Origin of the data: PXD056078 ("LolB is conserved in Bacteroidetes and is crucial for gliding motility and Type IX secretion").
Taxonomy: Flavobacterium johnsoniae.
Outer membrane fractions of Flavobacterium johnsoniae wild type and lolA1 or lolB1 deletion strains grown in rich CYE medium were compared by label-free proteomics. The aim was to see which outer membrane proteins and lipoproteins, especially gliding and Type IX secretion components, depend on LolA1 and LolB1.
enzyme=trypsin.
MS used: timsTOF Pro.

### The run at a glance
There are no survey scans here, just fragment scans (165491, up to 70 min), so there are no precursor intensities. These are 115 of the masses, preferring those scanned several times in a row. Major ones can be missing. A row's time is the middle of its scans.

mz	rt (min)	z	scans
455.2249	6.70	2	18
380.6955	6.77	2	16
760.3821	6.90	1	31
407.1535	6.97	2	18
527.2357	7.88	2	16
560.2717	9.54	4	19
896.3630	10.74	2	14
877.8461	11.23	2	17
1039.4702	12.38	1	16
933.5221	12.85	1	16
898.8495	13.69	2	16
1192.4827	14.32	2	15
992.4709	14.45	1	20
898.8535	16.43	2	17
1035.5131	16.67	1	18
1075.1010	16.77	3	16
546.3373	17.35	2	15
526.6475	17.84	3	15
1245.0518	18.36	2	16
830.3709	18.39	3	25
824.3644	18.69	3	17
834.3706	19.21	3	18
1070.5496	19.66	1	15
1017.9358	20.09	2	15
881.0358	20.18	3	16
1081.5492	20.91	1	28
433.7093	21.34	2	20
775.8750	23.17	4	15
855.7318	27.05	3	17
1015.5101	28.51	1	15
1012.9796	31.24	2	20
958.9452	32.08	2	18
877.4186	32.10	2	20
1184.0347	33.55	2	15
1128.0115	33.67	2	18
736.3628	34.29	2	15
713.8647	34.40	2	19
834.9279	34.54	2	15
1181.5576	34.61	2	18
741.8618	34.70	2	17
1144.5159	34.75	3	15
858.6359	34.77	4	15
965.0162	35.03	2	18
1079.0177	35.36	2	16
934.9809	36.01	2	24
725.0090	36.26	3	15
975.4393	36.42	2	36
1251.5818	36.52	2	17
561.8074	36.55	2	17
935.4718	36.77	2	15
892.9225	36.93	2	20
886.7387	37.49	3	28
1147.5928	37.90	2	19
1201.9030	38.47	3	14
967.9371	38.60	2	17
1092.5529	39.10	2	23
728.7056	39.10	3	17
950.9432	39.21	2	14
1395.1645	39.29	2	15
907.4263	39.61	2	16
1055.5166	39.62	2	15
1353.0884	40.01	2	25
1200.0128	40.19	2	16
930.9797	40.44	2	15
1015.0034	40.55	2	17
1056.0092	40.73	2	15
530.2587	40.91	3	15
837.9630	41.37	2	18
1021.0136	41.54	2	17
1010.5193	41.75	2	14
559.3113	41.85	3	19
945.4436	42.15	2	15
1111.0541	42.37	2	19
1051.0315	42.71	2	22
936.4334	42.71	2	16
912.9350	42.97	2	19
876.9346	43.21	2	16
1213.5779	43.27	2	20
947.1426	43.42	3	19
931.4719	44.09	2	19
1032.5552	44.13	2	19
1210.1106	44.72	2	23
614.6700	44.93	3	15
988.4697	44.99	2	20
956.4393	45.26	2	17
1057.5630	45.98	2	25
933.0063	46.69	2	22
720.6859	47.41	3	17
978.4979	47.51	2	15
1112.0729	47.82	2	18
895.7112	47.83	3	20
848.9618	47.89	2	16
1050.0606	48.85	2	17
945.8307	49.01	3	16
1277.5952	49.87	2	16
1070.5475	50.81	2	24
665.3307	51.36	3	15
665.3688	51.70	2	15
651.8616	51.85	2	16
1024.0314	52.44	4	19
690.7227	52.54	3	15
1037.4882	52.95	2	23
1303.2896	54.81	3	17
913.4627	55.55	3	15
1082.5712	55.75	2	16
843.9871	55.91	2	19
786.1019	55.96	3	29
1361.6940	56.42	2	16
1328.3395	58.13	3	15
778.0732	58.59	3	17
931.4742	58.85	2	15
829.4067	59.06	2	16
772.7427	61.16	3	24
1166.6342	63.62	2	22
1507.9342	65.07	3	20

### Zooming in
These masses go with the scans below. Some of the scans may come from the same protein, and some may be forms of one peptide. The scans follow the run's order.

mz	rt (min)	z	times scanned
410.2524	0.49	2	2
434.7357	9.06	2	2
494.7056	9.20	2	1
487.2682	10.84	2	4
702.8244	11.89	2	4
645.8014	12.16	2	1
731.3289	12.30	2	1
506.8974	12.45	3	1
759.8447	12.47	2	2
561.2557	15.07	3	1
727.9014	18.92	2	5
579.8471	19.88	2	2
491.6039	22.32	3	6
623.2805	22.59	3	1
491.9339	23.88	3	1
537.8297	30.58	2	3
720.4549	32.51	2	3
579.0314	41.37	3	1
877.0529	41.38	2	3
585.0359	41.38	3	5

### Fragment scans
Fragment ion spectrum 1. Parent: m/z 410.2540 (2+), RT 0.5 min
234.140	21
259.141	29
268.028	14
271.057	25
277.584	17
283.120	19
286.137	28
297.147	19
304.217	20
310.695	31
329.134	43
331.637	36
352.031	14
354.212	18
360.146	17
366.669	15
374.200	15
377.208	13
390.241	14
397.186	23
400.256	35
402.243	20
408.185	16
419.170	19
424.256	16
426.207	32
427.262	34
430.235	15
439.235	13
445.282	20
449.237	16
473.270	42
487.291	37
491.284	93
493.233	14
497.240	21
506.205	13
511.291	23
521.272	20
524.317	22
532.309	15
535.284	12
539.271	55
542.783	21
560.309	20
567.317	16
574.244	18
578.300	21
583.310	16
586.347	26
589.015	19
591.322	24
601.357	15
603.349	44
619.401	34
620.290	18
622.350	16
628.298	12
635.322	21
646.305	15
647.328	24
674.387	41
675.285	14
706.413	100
Likeliest peptide: LSKASVSK
Confidence in the match: 95%
Other contenders: -
From: Small ribosomal subunit protein uS3 (rpsC, A5FMZ4)
Fragment annotation:
m/z 491.284: y5
m/z 706.413: y7
m/z 400.256: b4
m/z 487.291: b5
m/z 473.270: y5-H2O

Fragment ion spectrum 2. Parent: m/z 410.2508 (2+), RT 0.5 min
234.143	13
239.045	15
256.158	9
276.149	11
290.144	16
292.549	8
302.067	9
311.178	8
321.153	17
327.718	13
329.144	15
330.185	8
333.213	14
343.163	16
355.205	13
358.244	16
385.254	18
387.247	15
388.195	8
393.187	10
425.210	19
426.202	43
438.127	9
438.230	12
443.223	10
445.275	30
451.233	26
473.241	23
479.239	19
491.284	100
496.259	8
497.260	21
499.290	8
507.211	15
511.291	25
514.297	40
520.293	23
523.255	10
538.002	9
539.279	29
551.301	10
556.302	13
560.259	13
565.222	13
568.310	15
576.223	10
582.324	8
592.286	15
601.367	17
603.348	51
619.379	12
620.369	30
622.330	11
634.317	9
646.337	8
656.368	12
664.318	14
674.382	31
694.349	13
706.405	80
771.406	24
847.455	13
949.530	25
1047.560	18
Likeliest peptide: LSKASVSK
Confidence in the match: 98%
Other contenders: -
From: Small ribosomal subunit protein uS3 (rpsC, A5FMZ4)
Fragment annotation:
m/z 234.143: y2
m/z 333.213: y3
m/z 491.284: y5
m/z 619.379: y6
m/z 706.405: y7
m/z 601.367: y6-H2O
m/z 656.368: b7-NH3

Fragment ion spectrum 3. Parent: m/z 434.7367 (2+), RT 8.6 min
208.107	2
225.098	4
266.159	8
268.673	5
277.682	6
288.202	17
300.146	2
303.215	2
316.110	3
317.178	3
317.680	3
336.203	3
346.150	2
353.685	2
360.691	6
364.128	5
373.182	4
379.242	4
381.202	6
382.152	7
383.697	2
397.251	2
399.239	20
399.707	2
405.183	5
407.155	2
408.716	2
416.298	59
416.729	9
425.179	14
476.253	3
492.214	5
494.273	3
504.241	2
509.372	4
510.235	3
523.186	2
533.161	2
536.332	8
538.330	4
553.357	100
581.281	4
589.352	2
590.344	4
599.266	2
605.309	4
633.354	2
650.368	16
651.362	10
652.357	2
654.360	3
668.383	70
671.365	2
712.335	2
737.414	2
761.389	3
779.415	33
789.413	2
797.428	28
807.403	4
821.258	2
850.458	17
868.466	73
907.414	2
Likeliest peptide: AEDHKIR
Confidence in the match: 98%
Other contenders: -
From: Small ribosomal subunit protein uS3 (rpsC, A5FMZ4)
Fragment annotation:
m/z 288.202: y2
m/z 416.298: y3
m/z 553.357: y4
m/z 668.383: y5
m/z 797.428: y6
m/z 316.110: b3
m/z 536.332: y4-NH3
m/z 650.368: y5-H2O
m/z 651.362: y5-NH3
m/z 779.415: y6-H2O
m/z 868.466: parent
m/z 266.159: HK internal
m/z 379.242: HKI internal
m/z 494.273: DHKI internal

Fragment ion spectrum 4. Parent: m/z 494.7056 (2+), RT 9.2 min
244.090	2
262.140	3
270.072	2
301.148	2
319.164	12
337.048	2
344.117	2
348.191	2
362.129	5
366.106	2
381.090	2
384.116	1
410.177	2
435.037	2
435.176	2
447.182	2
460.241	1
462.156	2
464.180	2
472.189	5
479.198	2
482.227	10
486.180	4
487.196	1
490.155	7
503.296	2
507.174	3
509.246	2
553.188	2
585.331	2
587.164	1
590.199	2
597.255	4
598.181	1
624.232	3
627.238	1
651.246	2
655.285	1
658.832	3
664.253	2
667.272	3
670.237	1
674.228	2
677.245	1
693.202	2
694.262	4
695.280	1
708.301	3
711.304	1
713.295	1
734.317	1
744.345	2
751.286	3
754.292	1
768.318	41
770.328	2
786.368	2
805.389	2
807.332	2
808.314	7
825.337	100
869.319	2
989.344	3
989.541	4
Likeliest peptide: YGGNDYGDK
Confidence in the match: 99%
Other contenders: -
From: Small ribosomal subunit protein uS3 (rpsC, A5FMZ4)
Fragment annotation:
m/z 262.140: y2
m/z 319.164: y3
m/z 482.227: y4
m/z 597.255: y5
m/z 711.304: y6
m/z 768.318: y7
m/z 825.337: y8
m/z 507.174: b5
m/z 670.237: b6
m/z 301.148: y3-H2O
m/z 694.262: y6-NH3
m/z 751.286: y7-NH3
m/z 807.332: y8-H2O
m/z 808.314: y8-NH3
m/z 490.155: b5-NH3

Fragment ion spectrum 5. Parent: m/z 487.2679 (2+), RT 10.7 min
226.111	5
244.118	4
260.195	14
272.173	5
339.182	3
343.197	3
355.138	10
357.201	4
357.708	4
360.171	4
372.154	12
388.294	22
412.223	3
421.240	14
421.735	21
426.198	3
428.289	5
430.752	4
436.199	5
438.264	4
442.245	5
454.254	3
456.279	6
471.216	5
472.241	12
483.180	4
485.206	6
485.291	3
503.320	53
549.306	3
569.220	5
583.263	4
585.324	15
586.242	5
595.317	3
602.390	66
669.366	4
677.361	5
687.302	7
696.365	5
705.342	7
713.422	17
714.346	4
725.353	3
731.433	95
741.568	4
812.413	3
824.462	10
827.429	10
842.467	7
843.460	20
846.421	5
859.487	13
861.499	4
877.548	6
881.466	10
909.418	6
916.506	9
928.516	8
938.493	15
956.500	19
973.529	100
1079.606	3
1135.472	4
Likeliest peptide: GGQEVDKLK
Confidence in the match: 99%
Other contenders: -
From: Small ribosomal subunit protein uS3 (rpsC, A5FMZ4)
Fragment annotation:
m/z 260.195: y2
m/z 388.294: y3
m/z 503.320: y4
m/z 602.390: y5
m/z 731.433: y6
m/z 859.487: y7
m/z 916.506: y8
m/z 372.154: b4
m/z 471.216: b5
m/z 586.242: b6
m/z 714.346: b7
m/z 827.429: b8
m/z 713.422: y6-H2O
m/z 357.708: y6-NH3²⁺
m/z 842.467: y7-NH3
m/z 421.240: y7-H2O²⁺
m/z 421.735: y7-NH3²⁺
m/z 569.220: b6-NH3
m/z 973.529: parent
m/z 343.197: VDK internal
m/z 472.241: EVDK internal

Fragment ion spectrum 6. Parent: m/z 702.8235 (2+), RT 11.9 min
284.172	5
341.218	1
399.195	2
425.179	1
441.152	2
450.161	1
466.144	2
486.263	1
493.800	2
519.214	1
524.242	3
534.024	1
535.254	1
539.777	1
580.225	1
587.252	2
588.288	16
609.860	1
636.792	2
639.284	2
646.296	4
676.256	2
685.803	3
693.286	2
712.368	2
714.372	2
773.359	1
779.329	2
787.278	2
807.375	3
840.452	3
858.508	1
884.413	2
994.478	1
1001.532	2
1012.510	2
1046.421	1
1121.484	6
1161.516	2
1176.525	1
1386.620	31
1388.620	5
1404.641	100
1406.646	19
Likeliest peptide: NDYGDKLAEDHK
Confidence in the match: 99%
Other contenders: -
From: Small ribosomal subunit protein uS3 (rpsC, A5FMZ4)
Fragment annotation:
m/z 284.172: y2
m/z 399.195: y3
m/z 712.368: y6
m/z 840.452: y7
m/z 1012.510: y9
m/z 588.288: y10²⁺
m/z 450.161: b4
m/z 693.286: b6
m/z 1121.484: b10
m/z 994.478: y9-H2O
m/z 636.792: y11-H2O²⁺
m/z 676.256: b6-NH3
m/z 1404.641: parent

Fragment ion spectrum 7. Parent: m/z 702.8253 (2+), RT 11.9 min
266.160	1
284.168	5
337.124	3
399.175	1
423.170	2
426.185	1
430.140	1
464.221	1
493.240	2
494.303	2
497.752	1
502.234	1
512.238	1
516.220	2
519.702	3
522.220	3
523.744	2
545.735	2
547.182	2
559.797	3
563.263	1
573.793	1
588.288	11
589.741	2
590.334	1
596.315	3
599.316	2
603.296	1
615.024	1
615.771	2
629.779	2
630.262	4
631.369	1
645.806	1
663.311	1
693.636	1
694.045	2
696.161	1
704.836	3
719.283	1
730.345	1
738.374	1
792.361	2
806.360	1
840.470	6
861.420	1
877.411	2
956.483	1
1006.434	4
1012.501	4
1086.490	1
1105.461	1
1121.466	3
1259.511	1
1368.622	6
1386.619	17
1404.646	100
The same precursor as scan 6 and at about the same time. Recurring here: that scan's b10, y2, y7, y9 and y10²⁺.
Likeliest peptide: NDYGDKLAEDHK
Confidence in the match: 99%
Other contenders: -
From: Small ribosomal subunit protein uS3 (rpsC, A5FMZ4)
Fragment annotation:
m/z 284.168: y2
m/z 840.470: y7
m/z 1012.501: y9
m/z 588.288: y10²⁺
m/z 645.806: y11²⁺
m/z 806.360: b7
m/z 877.411: b8
m/z 1006.434: b9
m/z 1121.466: b10
m/z 629.779: b11²⁺
m/z 266.160: y2-H2O
m/z 497.752: y9-H2O²⁺
m/z 547.182: b5-H2O

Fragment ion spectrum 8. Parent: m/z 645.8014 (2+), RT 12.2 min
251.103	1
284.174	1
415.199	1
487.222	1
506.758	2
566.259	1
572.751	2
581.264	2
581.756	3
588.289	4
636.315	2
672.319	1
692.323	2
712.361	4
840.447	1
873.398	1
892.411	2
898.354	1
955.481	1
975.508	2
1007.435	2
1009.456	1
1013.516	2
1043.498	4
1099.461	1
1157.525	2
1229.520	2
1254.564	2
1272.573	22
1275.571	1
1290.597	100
Against scan 6, this peptide measures about 114.04 Da lighter. Recurring here: that scan's y2, y6, y7 and y10²⁺. Shifted by that mass: scan 6's b10 to 1007.435 (b9 here).
Likeliest peptide: DYGDKLAEDHK
Confidence in the match: 90%
Other contenders: -
From: Small ribosomal subunit protein uS3 (rpsC, A5FMZ4)
Fragment annotation:
m/z 284.174: y2
m/z 712.361: y6
m/z 840.447: y7
m/z 955.481: y8
m/z 506.758: y9²⁺
m/z 588.289: y10²⁺
m/z 692.323: b6
m/z 892.411: b8
m/z 1007.435: b9
m/z 572.751: b10²⁺
m/z 581.264: y5-H2O
m/z 251.103: a2
m/z 1290.597: parent

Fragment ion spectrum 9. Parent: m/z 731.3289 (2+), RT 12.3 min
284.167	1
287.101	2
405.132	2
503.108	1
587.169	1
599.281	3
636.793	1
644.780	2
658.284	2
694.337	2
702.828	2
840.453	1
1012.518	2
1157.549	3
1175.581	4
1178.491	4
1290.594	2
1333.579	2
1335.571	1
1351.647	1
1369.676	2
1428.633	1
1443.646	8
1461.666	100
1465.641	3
Relative to scan 7, this peptide measures about 57.01 Da heavier. Shared peaks include that scan's y2, y7 and y9. Moved by the same mass, divided by the ion's charge: that scan's b10 to 1178.491 (b11 here), b11²⁺ to 658.284 (b12²⁺ here).
Likeliest peptide: GNDYGDKLAEDHK
Confidence in the match: 99%
Other contenders: -
From: Small ribosomal subunit protein uS3 (rpsC, A5FMZ4)
Fragment annotation:
m/z 284.167: y2
m/z 599.281: y5
m/z 840.453: y7
m/z 1012.518: y9
m/z 1175.581: y10
m/z 1290.594: y11
m/z 702.828: y12²⁺
m/z 287.101: b3
m/z 1178.491: b11
m/z 658.284: b12²⁺
m/z 1157.549: y10-H2O
m/z 636.793: y11-H2O²⁺
m/z 1461.666: parent

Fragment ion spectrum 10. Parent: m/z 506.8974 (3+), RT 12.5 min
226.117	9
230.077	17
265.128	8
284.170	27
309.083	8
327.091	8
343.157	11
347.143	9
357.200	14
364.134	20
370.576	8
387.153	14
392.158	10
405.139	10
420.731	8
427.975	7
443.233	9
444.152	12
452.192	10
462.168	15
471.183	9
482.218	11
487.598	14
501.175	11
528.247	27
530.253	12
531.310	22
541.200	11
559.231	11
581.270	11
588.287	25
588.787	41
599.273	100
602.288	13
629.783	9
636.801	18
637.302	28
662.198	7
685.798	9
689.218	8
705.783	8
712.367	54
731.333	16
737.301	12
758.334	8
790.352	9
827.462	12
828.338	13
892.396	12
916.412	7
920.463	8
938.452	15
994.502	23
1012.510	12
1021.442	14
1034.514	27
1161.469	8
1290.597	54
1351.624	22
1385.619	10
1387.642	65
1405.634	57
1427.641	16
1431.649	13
Relative to scan 9, this peptide measures about 57.03 Da heavier. Recurring here: that scan's y2, y5, y9 and y11. Shifted by that mass, divided by the ion's charge: scan 9's y12²⁺ to 731.333 (y13²⁺ here).
Likeliest peptide: GGNDYGDKLAEDHK
Confidence in the match: 99%
Other contenders: -
From: Small ribosomal subunit protein uS3 (rpsC, A5FMZ4)
Fragment annotation:
m/z 284.170: y2
m/z 528.247: y4
m/z 599.273: y5
m/z 712.367: y6
m/z 420.731: y7²⁺
m/z 1012.510: y9
m/z 588.287: y10²⁺
m/z 1290.597: y11
m/z 731.333: y13²⁺
m/z 581.270: y5-H2O
m/z 938.452: y8-NH3
m/z 994.502: y9-H2O
m/z 636.801: y11-H2O²⁺
m/z 327.091: b4-NH3
m/z 662.198: b7-NH3
m/z 452.192: b9-NH3²⁺

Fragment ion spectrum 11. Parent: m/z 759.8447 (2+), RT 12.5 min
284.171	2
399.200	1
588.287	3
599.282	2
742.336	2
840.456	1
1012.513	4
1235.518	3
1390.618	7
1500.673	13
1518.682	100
Same neutral mass as scan 10, at another charge and at about the same time. Shared peaks include scan 10's y2, y5, y9 and y10²⁺.
Likeliest peptide: GGNDYGDKLAEDHK
Confidence in the match: 90%
Other contenders: -
From: Small ribosomal subunit protein uS3 (rpsC, A5FMZ4)
Fragment annotation:
m/z 284.171: y2
m/z 399.200: y3
m/z 599.282: y5
m/z 840.456: y7
m/z 1012.513: y9
m/z 588.287: y10²⁺
m/z 1235.518: b12
m/z 1518.682: parent

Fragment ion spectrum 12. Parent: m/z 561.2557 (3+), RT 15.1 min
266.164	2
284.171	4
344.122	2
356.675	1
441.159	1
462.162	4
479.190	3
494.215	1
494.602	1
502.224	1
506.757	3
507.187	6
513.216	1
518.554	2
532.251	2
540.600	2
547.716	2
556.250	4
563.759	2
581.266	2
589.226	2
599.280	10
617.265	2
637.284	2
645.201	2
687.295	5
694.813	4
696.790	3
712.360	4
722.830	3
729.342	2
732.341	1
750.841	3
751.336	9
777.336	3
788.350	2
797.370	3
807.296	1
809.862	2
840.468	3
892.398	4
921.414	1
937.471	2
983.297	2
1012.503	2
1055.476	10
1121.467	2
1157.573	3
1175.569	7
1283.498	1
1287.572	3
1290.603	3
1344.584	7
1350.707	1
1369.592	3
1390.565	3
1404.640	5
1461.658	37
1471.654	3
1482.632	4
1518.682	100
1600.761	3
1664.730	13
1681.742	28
Compared with scan 11, this peptide measures about 163.07 Da heavier. Recurring here: that scan's y2, y5, y7 and y9.
Likeliest peptide: YGGNDYGDKLAEDHK
Confidence in the match: 99%
Other contenders: -
From: Small ribosomal subunit protein uS3 (rpsC, A5FMZ4)
Fragment annotation:
m/z 284.171: y2
m/z 599.280: y5
m/z 712.360: y6
m/z 840.468: y7
m/z 1012.503: y9
m/z 506.757: y9²⁺
m/z 1175.569: y10
m/z 1290.603: y11
m/z 1404.640: y12
m/z 1461.658: y13
m/z 1518.682: y14
m/z 507.187: b5
m/z 581.266: y5-H2O
m/z 937.471: y8-H2O
m/z 1157.573: y10-H2O
m/z 637.284: y11-NH3²⁺
m/z 722.830: y13-NH3²⁺
m/z 750.841: y14-H2O²⁺
m/z 751.336: y14-NH3²⁺
m/z 479.190: a5
m/z 1681.742: parent
m/z 344.122: GGND internal

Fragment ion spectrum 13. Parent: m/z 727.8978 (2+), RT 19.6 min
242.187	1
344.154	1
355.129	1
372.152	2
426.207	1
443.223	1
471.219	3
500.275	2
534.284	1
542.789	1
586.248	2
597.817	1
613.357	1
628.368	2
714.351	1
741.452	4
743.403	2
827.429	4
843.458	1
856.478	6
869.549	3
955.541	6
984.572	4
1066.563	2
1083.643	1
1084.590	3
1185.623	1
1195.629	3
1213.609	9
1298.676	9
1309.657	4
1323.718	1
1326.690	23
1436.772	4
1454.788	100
Likeliest peptide: no reliable match

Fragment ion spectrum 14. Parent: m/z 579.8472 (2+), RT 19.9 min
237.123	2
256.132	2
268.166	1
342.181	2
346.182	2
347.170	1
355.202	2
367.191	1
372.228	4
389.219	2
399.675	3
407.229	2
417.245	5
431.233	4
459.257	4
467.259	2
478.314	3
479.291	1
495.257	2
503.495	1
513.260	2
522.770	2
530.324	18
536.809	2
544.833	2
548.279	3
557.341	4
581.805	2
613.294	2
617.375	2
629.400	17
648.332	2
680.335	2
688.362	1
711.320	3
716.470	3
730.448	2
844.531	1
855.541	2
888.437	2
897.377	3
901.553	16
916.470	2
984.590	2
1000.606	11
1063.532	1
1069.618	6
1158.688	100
Likeliest peptide: ASVSK[+57.0215]VIIER
Confidence in the match: 75%
Other contenders: anything else (confidence 25%)
From: Small ribosomal subunit protein uS3 (rpsC, A5FMZ4), if the peptide is right
Fragment annotation:
m/z 417.245: y3
m/z 530.324: y4
m/z 629.400: y5
m/z 901.553: y7
m/z 1000.606: y8
m/z 855.541: b8
m/z 984.590: b9
m/z 1069.618: y9-H2O
m/z 513.260: b5-NH3
m/z 1158.688: parent
m/z 372.228: VSK[+57.0215] internal
m/z 459.257: SVSK[+57.0215] internal

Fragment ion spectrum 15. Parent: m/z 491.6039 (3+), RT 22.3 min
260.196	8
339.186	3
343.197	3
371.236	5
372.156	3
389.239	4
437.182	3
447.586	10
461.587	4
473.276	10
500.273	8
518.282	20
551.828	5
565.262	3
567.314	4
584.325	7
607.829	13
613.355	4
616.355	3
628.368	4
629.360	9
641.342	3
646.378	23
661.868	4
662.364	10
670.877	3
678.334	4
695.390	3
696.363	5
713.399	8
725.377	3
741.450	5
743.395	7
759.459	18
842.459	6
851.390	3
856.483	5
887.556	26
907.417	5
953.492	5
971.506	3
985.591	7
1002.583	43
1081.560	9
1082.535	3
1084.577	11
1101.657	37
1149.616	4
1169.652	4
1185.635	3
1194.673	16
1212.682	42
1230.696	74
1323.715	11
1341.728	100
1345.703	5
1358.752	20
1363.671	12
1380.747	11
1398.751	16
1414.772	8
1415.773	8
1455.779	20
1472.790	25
Compared with scan 5, the neutral mass is about 499.27 Da heavier. Shared peaks include that scan's b4 and y2. Shifted by that mass: that scan's y3 to 887.556 (y7 here), y4 to 1002.583 (y8 here), y5 to 1101.657 (y9 here), y6 to 1230.696 (y10 here), y7 to 1358.752 (y11 here).
Likeliest peptide: GGQEVDKLKEELK
Confidence in the match: 99%
Other contenders: -
From: Small ribosomal subunit protein uS3 (rpsC, A5FMZ4)
Fragment annotation:
m/z 260.196: y2
m/z 389.239: y3
m/z 518.282: y4
m/z 646.378: y5
m/z 759.459: y6
m/z 887.556: y7
m/z 1002.583: y8
m/z 1101.657: y9
m/z 1230.696: y10
m/z 1358.752: y11
m/z 1415.773: y12
m/z 372.156: b4
m/z 500.273: y4-H2O
m/z 628.368: y5-H2O
m/z 741.450: y6-H2O
m/z 1212.682: y10-H2O
m/z 1341.728: y11-NH3
m/z 670.877: y11-H2O²⁺
m/z 1398.751: y12-NH3
m/z 1472.790: parent
m/z 343.197: VDK internal

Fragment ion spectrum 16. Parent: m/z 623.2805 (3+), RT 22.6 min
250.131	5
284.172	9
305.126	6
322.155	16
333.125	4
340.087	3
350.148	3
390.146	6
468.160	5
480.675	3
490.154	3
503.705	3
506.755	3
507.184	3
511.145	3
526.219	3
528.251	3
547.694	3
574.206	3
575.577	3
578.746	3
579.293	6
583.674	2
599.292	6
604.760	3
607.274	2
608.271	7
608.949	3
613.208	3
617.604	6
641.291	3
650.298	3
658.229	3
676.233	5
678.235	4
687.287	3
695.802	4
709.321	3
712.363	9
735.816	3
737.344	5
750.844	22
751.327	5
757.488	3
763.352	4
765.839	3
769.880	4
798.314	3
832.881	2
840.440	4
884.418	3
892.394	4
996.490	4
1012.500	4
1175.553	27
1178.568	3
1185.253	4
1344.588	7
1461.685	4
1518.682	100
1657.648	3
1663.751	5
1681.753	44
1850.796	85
Against scan 12, this peptide measures about 186.07 Da heavier. Recurring here: that scan's y2, y6, y9, y9²⁺, y10, y13 and y14.
Likeliest peptide: WYGGNDYGDKLAEDHK
Confidence in the match: 99%
Other contenders: -
From: Small ribosomal subunit protein uS3 (rpsC, A5FMZ4)
Fragment annotation:
m/z 284.172: y2
m/z 528.251: y4
m/z 712.363: y6
m/z 1012.500: y9
m/z 506.755: y9²⁺
m/z 1175.553: y10
m/z 1461.685: y13
m/z 1518.682: y14
m/z 1681.753: y15
m/z 350.148: b2
m/z 578.746: b10²⁺
m/z 579.293: y10-H2O²⁺
m/z 750.844: y14-H2O²⁺
m/z 751.327: y14-NH3²⁺
m/z 1663.751: y15-H2O
m/z 676.233: b6-NH3
m/z 322.155: a2
m/z 617.604: parent-NH3³⁺

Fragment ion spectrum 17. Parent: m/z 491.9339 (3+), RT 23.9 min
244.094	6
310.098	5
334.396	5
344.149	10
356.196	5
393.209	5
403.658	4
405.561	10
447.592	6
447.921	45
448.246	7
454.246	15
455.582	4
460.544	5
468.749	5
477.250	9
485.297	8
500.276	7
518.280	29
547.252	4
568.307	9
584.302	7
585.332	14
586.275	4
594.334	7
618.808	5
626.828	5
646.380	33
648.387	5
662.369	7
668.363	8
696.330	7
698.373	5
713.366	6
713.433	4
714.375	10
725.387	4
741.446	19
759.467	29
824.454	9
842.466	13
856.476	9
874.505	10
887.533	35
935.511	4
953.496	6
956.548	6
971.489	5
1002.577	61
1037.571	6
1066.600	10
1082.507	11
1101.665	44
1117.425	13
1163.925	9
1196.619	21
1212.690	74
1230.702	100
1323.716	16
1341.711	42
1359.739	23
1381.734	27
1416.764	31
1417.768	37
Relative to scan 15, this peptide measures about 0.99 Da heavier. Shared peaks include that scan's y4, y5, y6, y8, y9 and y10. Shifted by that mass: scan 15's y11 to 1359.739, y12 to 1416.764.
Likeliest peptide: GGQ[+0.9840]EVDKLKEELK
Confidence in the match: 70%
Other contenders: GGQEVDKLKEELK via the M+1 peak (confidence 25%)
The 1 Da shift has two readings: isotope or deamidation.
From: Small ribosomal subunit protein uS3 (rpsC, A5FMZ4)
Fragment annotation for the first candidate:
m/z 518.280: y4
m/z 646.380: y5
m/z 759.467: y6
m/z 1002.577: y8
m/z 1101.665: y9
m/z 1230.702: y10
m/z 1359.739: y11
m/z 1416.764: y12
m/z 244.094: b3
m/z 500.276: y4-H2O
m/z 741.446: y6-H2O
m/z 1212.690: y10-H2O
m/z 1341.711: y11-H2O
m/z 344.149: EVD internal
m/z 1417.768: y12 iso1

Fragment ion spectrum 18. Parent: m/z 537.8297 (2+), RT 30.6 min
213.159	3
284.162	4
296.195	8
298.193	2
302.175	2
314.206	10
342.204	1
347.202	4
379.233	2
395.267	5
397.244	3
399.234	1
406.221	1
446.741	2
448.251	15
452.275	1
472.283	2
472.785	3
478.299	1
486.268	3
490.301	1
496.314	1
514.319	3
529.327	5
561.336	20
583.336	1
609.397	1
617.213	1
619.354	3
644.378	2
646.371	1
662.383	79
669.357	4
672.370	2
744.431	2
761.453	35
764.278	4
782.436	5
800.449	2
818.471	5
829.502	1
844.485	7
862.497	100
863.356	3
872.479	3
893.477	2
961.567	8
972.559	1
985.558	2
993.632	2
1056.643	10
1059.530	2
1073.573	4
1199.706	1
Likeliest peptide: LVTVTITTAR
Confidence in the match: 99%
Other contenders: -
From: Small ribosomal subunit protein uS3 (rpsC, A5FMZ4)
Fragment annotation:
m/z 347.202: y3
m/z 448.251: y4
m/z 561.336: y5
m/z 662.383: y6
m/z 761.453: y7
m/z 862.497: y8
m/z 961.567: y9
m/z 213.159: b2
m/z 314.206: b3
m/z 514.319: b5
m/z 829.502: b8
m/z 644.378: y6-H2O
m/z 744.431: y7-NH3
m/z 844.485: y8-H2O
m/z 472.283: y9-H2O²⁺
m/z 296.195: b3-H2O
m/z 395.267: b4-H2O
m/z 496.314: b5-H2O
m/z 609.397: b6-H2O

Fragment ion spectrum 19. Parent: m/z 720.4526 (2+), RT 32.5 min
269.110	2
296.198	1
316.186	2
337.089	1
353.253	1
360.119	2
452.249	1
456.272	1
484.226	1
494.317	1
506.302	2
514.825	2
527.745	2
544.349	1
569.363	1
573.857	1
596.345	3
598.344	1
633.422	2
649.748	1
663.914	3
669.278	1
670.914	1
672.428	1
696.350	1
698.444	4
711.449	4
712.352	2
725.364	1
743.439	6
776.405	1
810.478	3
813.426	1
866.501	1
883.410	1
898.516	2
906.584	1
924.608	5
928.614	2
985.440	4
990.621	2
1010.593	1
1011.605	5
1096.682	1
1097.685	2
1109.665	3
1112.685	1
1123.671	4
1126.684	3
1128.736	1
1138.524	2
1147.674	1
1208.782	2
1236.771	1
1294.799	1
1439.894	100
Likeliest peptide: VTITTARPGIIIGK
Confidence in the match: 90%
Other contenders: -
From: Small ribosomal subunit protein uS3 (rpsC, A5FMZ4)
Fragment annotation:
m/z 924.608: y9
m/z 1126.684: y11
m/z 670.914: y13²⁺
m/z 743.439: b7
m/z 1010.593: b10
m/z 1123.671: b11
m/z 1236.771: b12
m/z 1109.665: y11-NH3
m/z 296.198: b3-H2O
m/z 711.449: parent-H2O²⁺
m/z 1439.894: parent

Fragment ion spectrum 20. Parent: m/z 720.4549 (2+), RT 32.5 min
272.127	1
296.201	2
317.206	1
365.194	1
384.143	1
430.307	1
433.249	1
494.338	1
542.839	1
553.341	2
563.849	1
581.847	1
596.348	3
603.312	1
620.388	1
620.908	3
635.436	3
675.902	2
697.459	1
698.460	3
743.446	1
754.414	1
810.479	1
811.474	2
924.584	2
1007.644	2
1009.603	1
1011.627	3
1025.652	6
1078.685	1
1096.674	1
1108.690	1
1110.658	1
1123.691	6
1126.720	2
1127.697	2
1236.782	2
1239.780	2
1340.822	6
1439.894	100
Same precursor as scan 19 and at about the same time. The peaks in common include scan 19's b7, b11 and b12.
Likeliest peptide: VTITTARPGIIIGK
Confidence in the match: 99%
Other contenders: -
From: Small ribosomal subunit protein uS3 (rpsC, A5FMZ4)
Fragment annotation:
m/z 430.307: y4
m/z 697.459: y7
m/z 924.584: y9
m/z 1025.652: y10
m/z 563.849: y11²⁺
m/z 1239.780: y12
m/z 620.388: y12²⁺
m/z 1340.822: y13
m/z 743.446: b7
m/z 1123.691: b11
m/z 1236.782: b12
m/z 1007.644: y10-H2O
m/z 1108.690: y11-H2O
m/z 296.201: b3-H2O
m/z 553.341: b11-H2O²⁺
m/z 1439.894: parent

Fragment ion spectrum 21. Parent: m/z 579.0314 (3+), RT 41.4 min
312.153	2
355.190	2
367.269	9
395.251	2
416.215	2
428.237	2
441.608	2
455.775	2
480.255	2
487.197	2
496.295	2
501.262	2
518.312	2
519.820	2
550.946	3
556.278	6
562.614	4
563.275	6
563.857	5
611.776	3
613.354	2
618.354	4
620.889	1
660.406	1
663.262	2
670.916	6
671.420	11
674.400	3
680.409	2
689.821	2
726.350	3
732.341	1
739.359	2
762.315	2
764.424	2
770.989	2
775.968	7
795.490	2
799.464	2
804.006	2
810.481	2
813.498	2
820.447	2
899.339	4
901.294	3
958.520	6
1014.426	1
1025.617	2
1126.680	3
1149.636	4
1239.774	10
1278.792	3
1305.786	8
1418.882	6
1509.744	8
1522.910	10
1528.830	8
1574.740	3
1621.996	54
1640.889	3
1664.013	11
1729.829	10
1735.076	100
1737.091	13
Against scan 20, this peptide measures about 295.18 Da heavier. Recurring here: that scan's y11²⁺ and y12. Moved by the same mass: scan 20's b11 to 1418.882 (b14 here).
Likeliest peptide: LVT[-18.0106]VTITTARPGIIIGK
Confidence in the match: 85%
Other contenders: anything else (confidence 15%)
From: Small ribosomal subunit protein uS3 (rpsC, A5FMZ4)
Fragment annotation:
m/z 1126.680: y11
m/z 563.857: y11²⁺
m/z 1239.774: y12
m/z 670.916: y13²⁺
m/z 1522.910: y15
m/z 1621.996: y16
m/z 519.820: b10²⁺
m/z 1305.786: b13
m/z 1418.882: b14
m/z 1735.076: parent

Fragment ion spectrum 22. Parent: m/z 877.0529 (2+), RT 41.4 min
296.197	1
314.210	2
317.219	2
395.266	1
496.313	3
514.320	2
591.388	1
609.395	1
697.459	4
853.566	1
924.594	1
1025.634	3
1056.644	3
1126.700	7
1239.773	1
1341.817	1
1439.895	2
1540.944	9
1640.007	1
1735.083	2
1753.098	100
Relative to scan 21, the neutral mass is about 18.02 Da heavier. Shared peaks include that scan's y11 and y12. Moved by the same mass: scan 21's y15 to 1540.944, y16 to 1640.007.
Likeliest peptide: LVTVTITTARPGIIIGK
Confidence in the match: 99%
Other contenders: -
From: Small ribosomal subunit protein uS3 (rpsC, A5FMZ4)
Fragment annotation:
m/z 317.219: y3
m/z 697.459: y7
m/z 853.566: y8
m/z 924.594: y9
m/z 1025.634: y10
m/z 1126.700: y11
m/z 1239.773: y12
m/z 1439.895: y14
m/z 1540.944: y15
m/z 1640.007: y16
m/z 314.210: b3
m/z 514.320: b5
m/z 1056.644: b10
m/z 296.197: b3-H2O
m/z 395.266: b4-H2O
m/z 496.313: b5-H2O
m/z 609.395: b6-H2O
m/z 1753.098: parent

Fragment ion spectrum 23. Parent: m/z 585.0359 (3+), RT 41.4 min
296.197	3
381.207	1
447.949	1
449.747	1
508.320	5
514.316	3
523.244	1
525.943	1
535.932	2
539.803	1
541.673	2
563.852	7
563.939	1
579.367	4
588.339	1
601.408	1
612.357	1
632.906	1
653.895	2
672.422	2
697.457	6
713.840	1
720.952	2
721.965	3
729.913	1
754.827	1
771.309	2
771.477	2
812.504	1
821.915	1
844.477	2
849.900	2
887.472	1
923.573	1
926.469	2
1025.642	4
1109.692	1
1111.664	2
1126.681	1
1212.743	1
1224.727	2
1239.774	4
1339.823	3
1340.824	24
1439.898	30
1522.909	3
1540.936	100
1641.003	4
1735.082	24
Same neutral mass as scan 22, at another charge and at about the same time. The peaks in common include that scan's b5, y7, y10, y11, y12, y14 and y15.
Likeliest peptide: LVTVTITTARPGIIIGK
Confidence in the match: 90%
Other contenders: -
From: Small ribosomal subunit protein uS3 (rpsC, A5FMZ4)
Fragment annotation:
m/z 697.457: y7
m/z 1025.642: y10
m/z 1126.681: y11
m/z 563.852: y11²⁺
m/z 1239.774: y12
m/z 1340.824: y13
m/z 1439.898: y14
m/z 1540.936: y15
m/z 514.316: b5
m/z 1522.909: y15-H2O
m/z 296.197: b3-H2O
m/z 653.895: b13-NH3²⁺
m/z 579.367: parent-NH3³⁺

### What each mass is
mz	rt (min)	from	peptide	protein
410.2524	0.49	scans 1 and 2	LSKASVSK	rpsC
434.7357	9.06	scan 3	AEDHKIR	rpsC
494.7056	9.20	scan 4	YGGNDYGDK	rpsC
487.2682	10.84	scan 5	GGQEVDKLK	rpsC
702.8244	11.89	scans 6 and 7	NDYGDKLAEDHK	rpsC
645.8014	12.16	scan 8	DYGDKLAEDHK	rpsC
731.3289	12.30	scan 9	GNDYGDKLAEDHK	rpsC
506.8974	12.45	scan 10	GGNDYGDKLAEDHK	rpsC
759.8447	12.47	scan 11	GGNDYGDKLAEDHK	rpsC
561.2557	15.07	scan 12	YGGNDYGDKLAEDHK	rpsC
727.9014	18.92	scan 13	unknown	-
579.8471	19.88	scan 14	ASVSK[+57.0215]VIIER (uncertain)	rpsC, if the peptide is right
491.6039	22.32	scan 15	GGQEVDKLKEELK	rpsC
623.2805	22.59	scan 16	WYGGNDYGDKLAEDHK	rpsC
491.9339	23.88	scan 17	GGQ[+0.9840]EVDKLKEELK (uncertain)	rpsC
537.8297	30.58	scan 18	LVTVTITTAR	rpsC
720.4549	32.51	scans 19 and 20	VTITTARPGIIIGK	rpsC
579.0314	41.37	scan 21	LVT[-18.0106]VTITTARPGIIIGK	rpsC
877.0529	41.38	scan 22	LVTVTITTARPGIIIGK	rpsC
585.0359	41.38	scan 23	LVTVTITTARPGIIIGK	rpsC

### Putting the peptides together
- Scans 1, 2, 3, 4, 5, 6, 7, 8, 9, 10, 11, 12, 15, 16, 17, 18, 19, 20, 21, 22 and 23: 14 peptides of Small ribosomal subunit protein uS3 (rpsC, A5FMZ4). These scans cover residues 22-39, 46-53 and 62-91 of its 252 residues. Scan 14 may belong here too.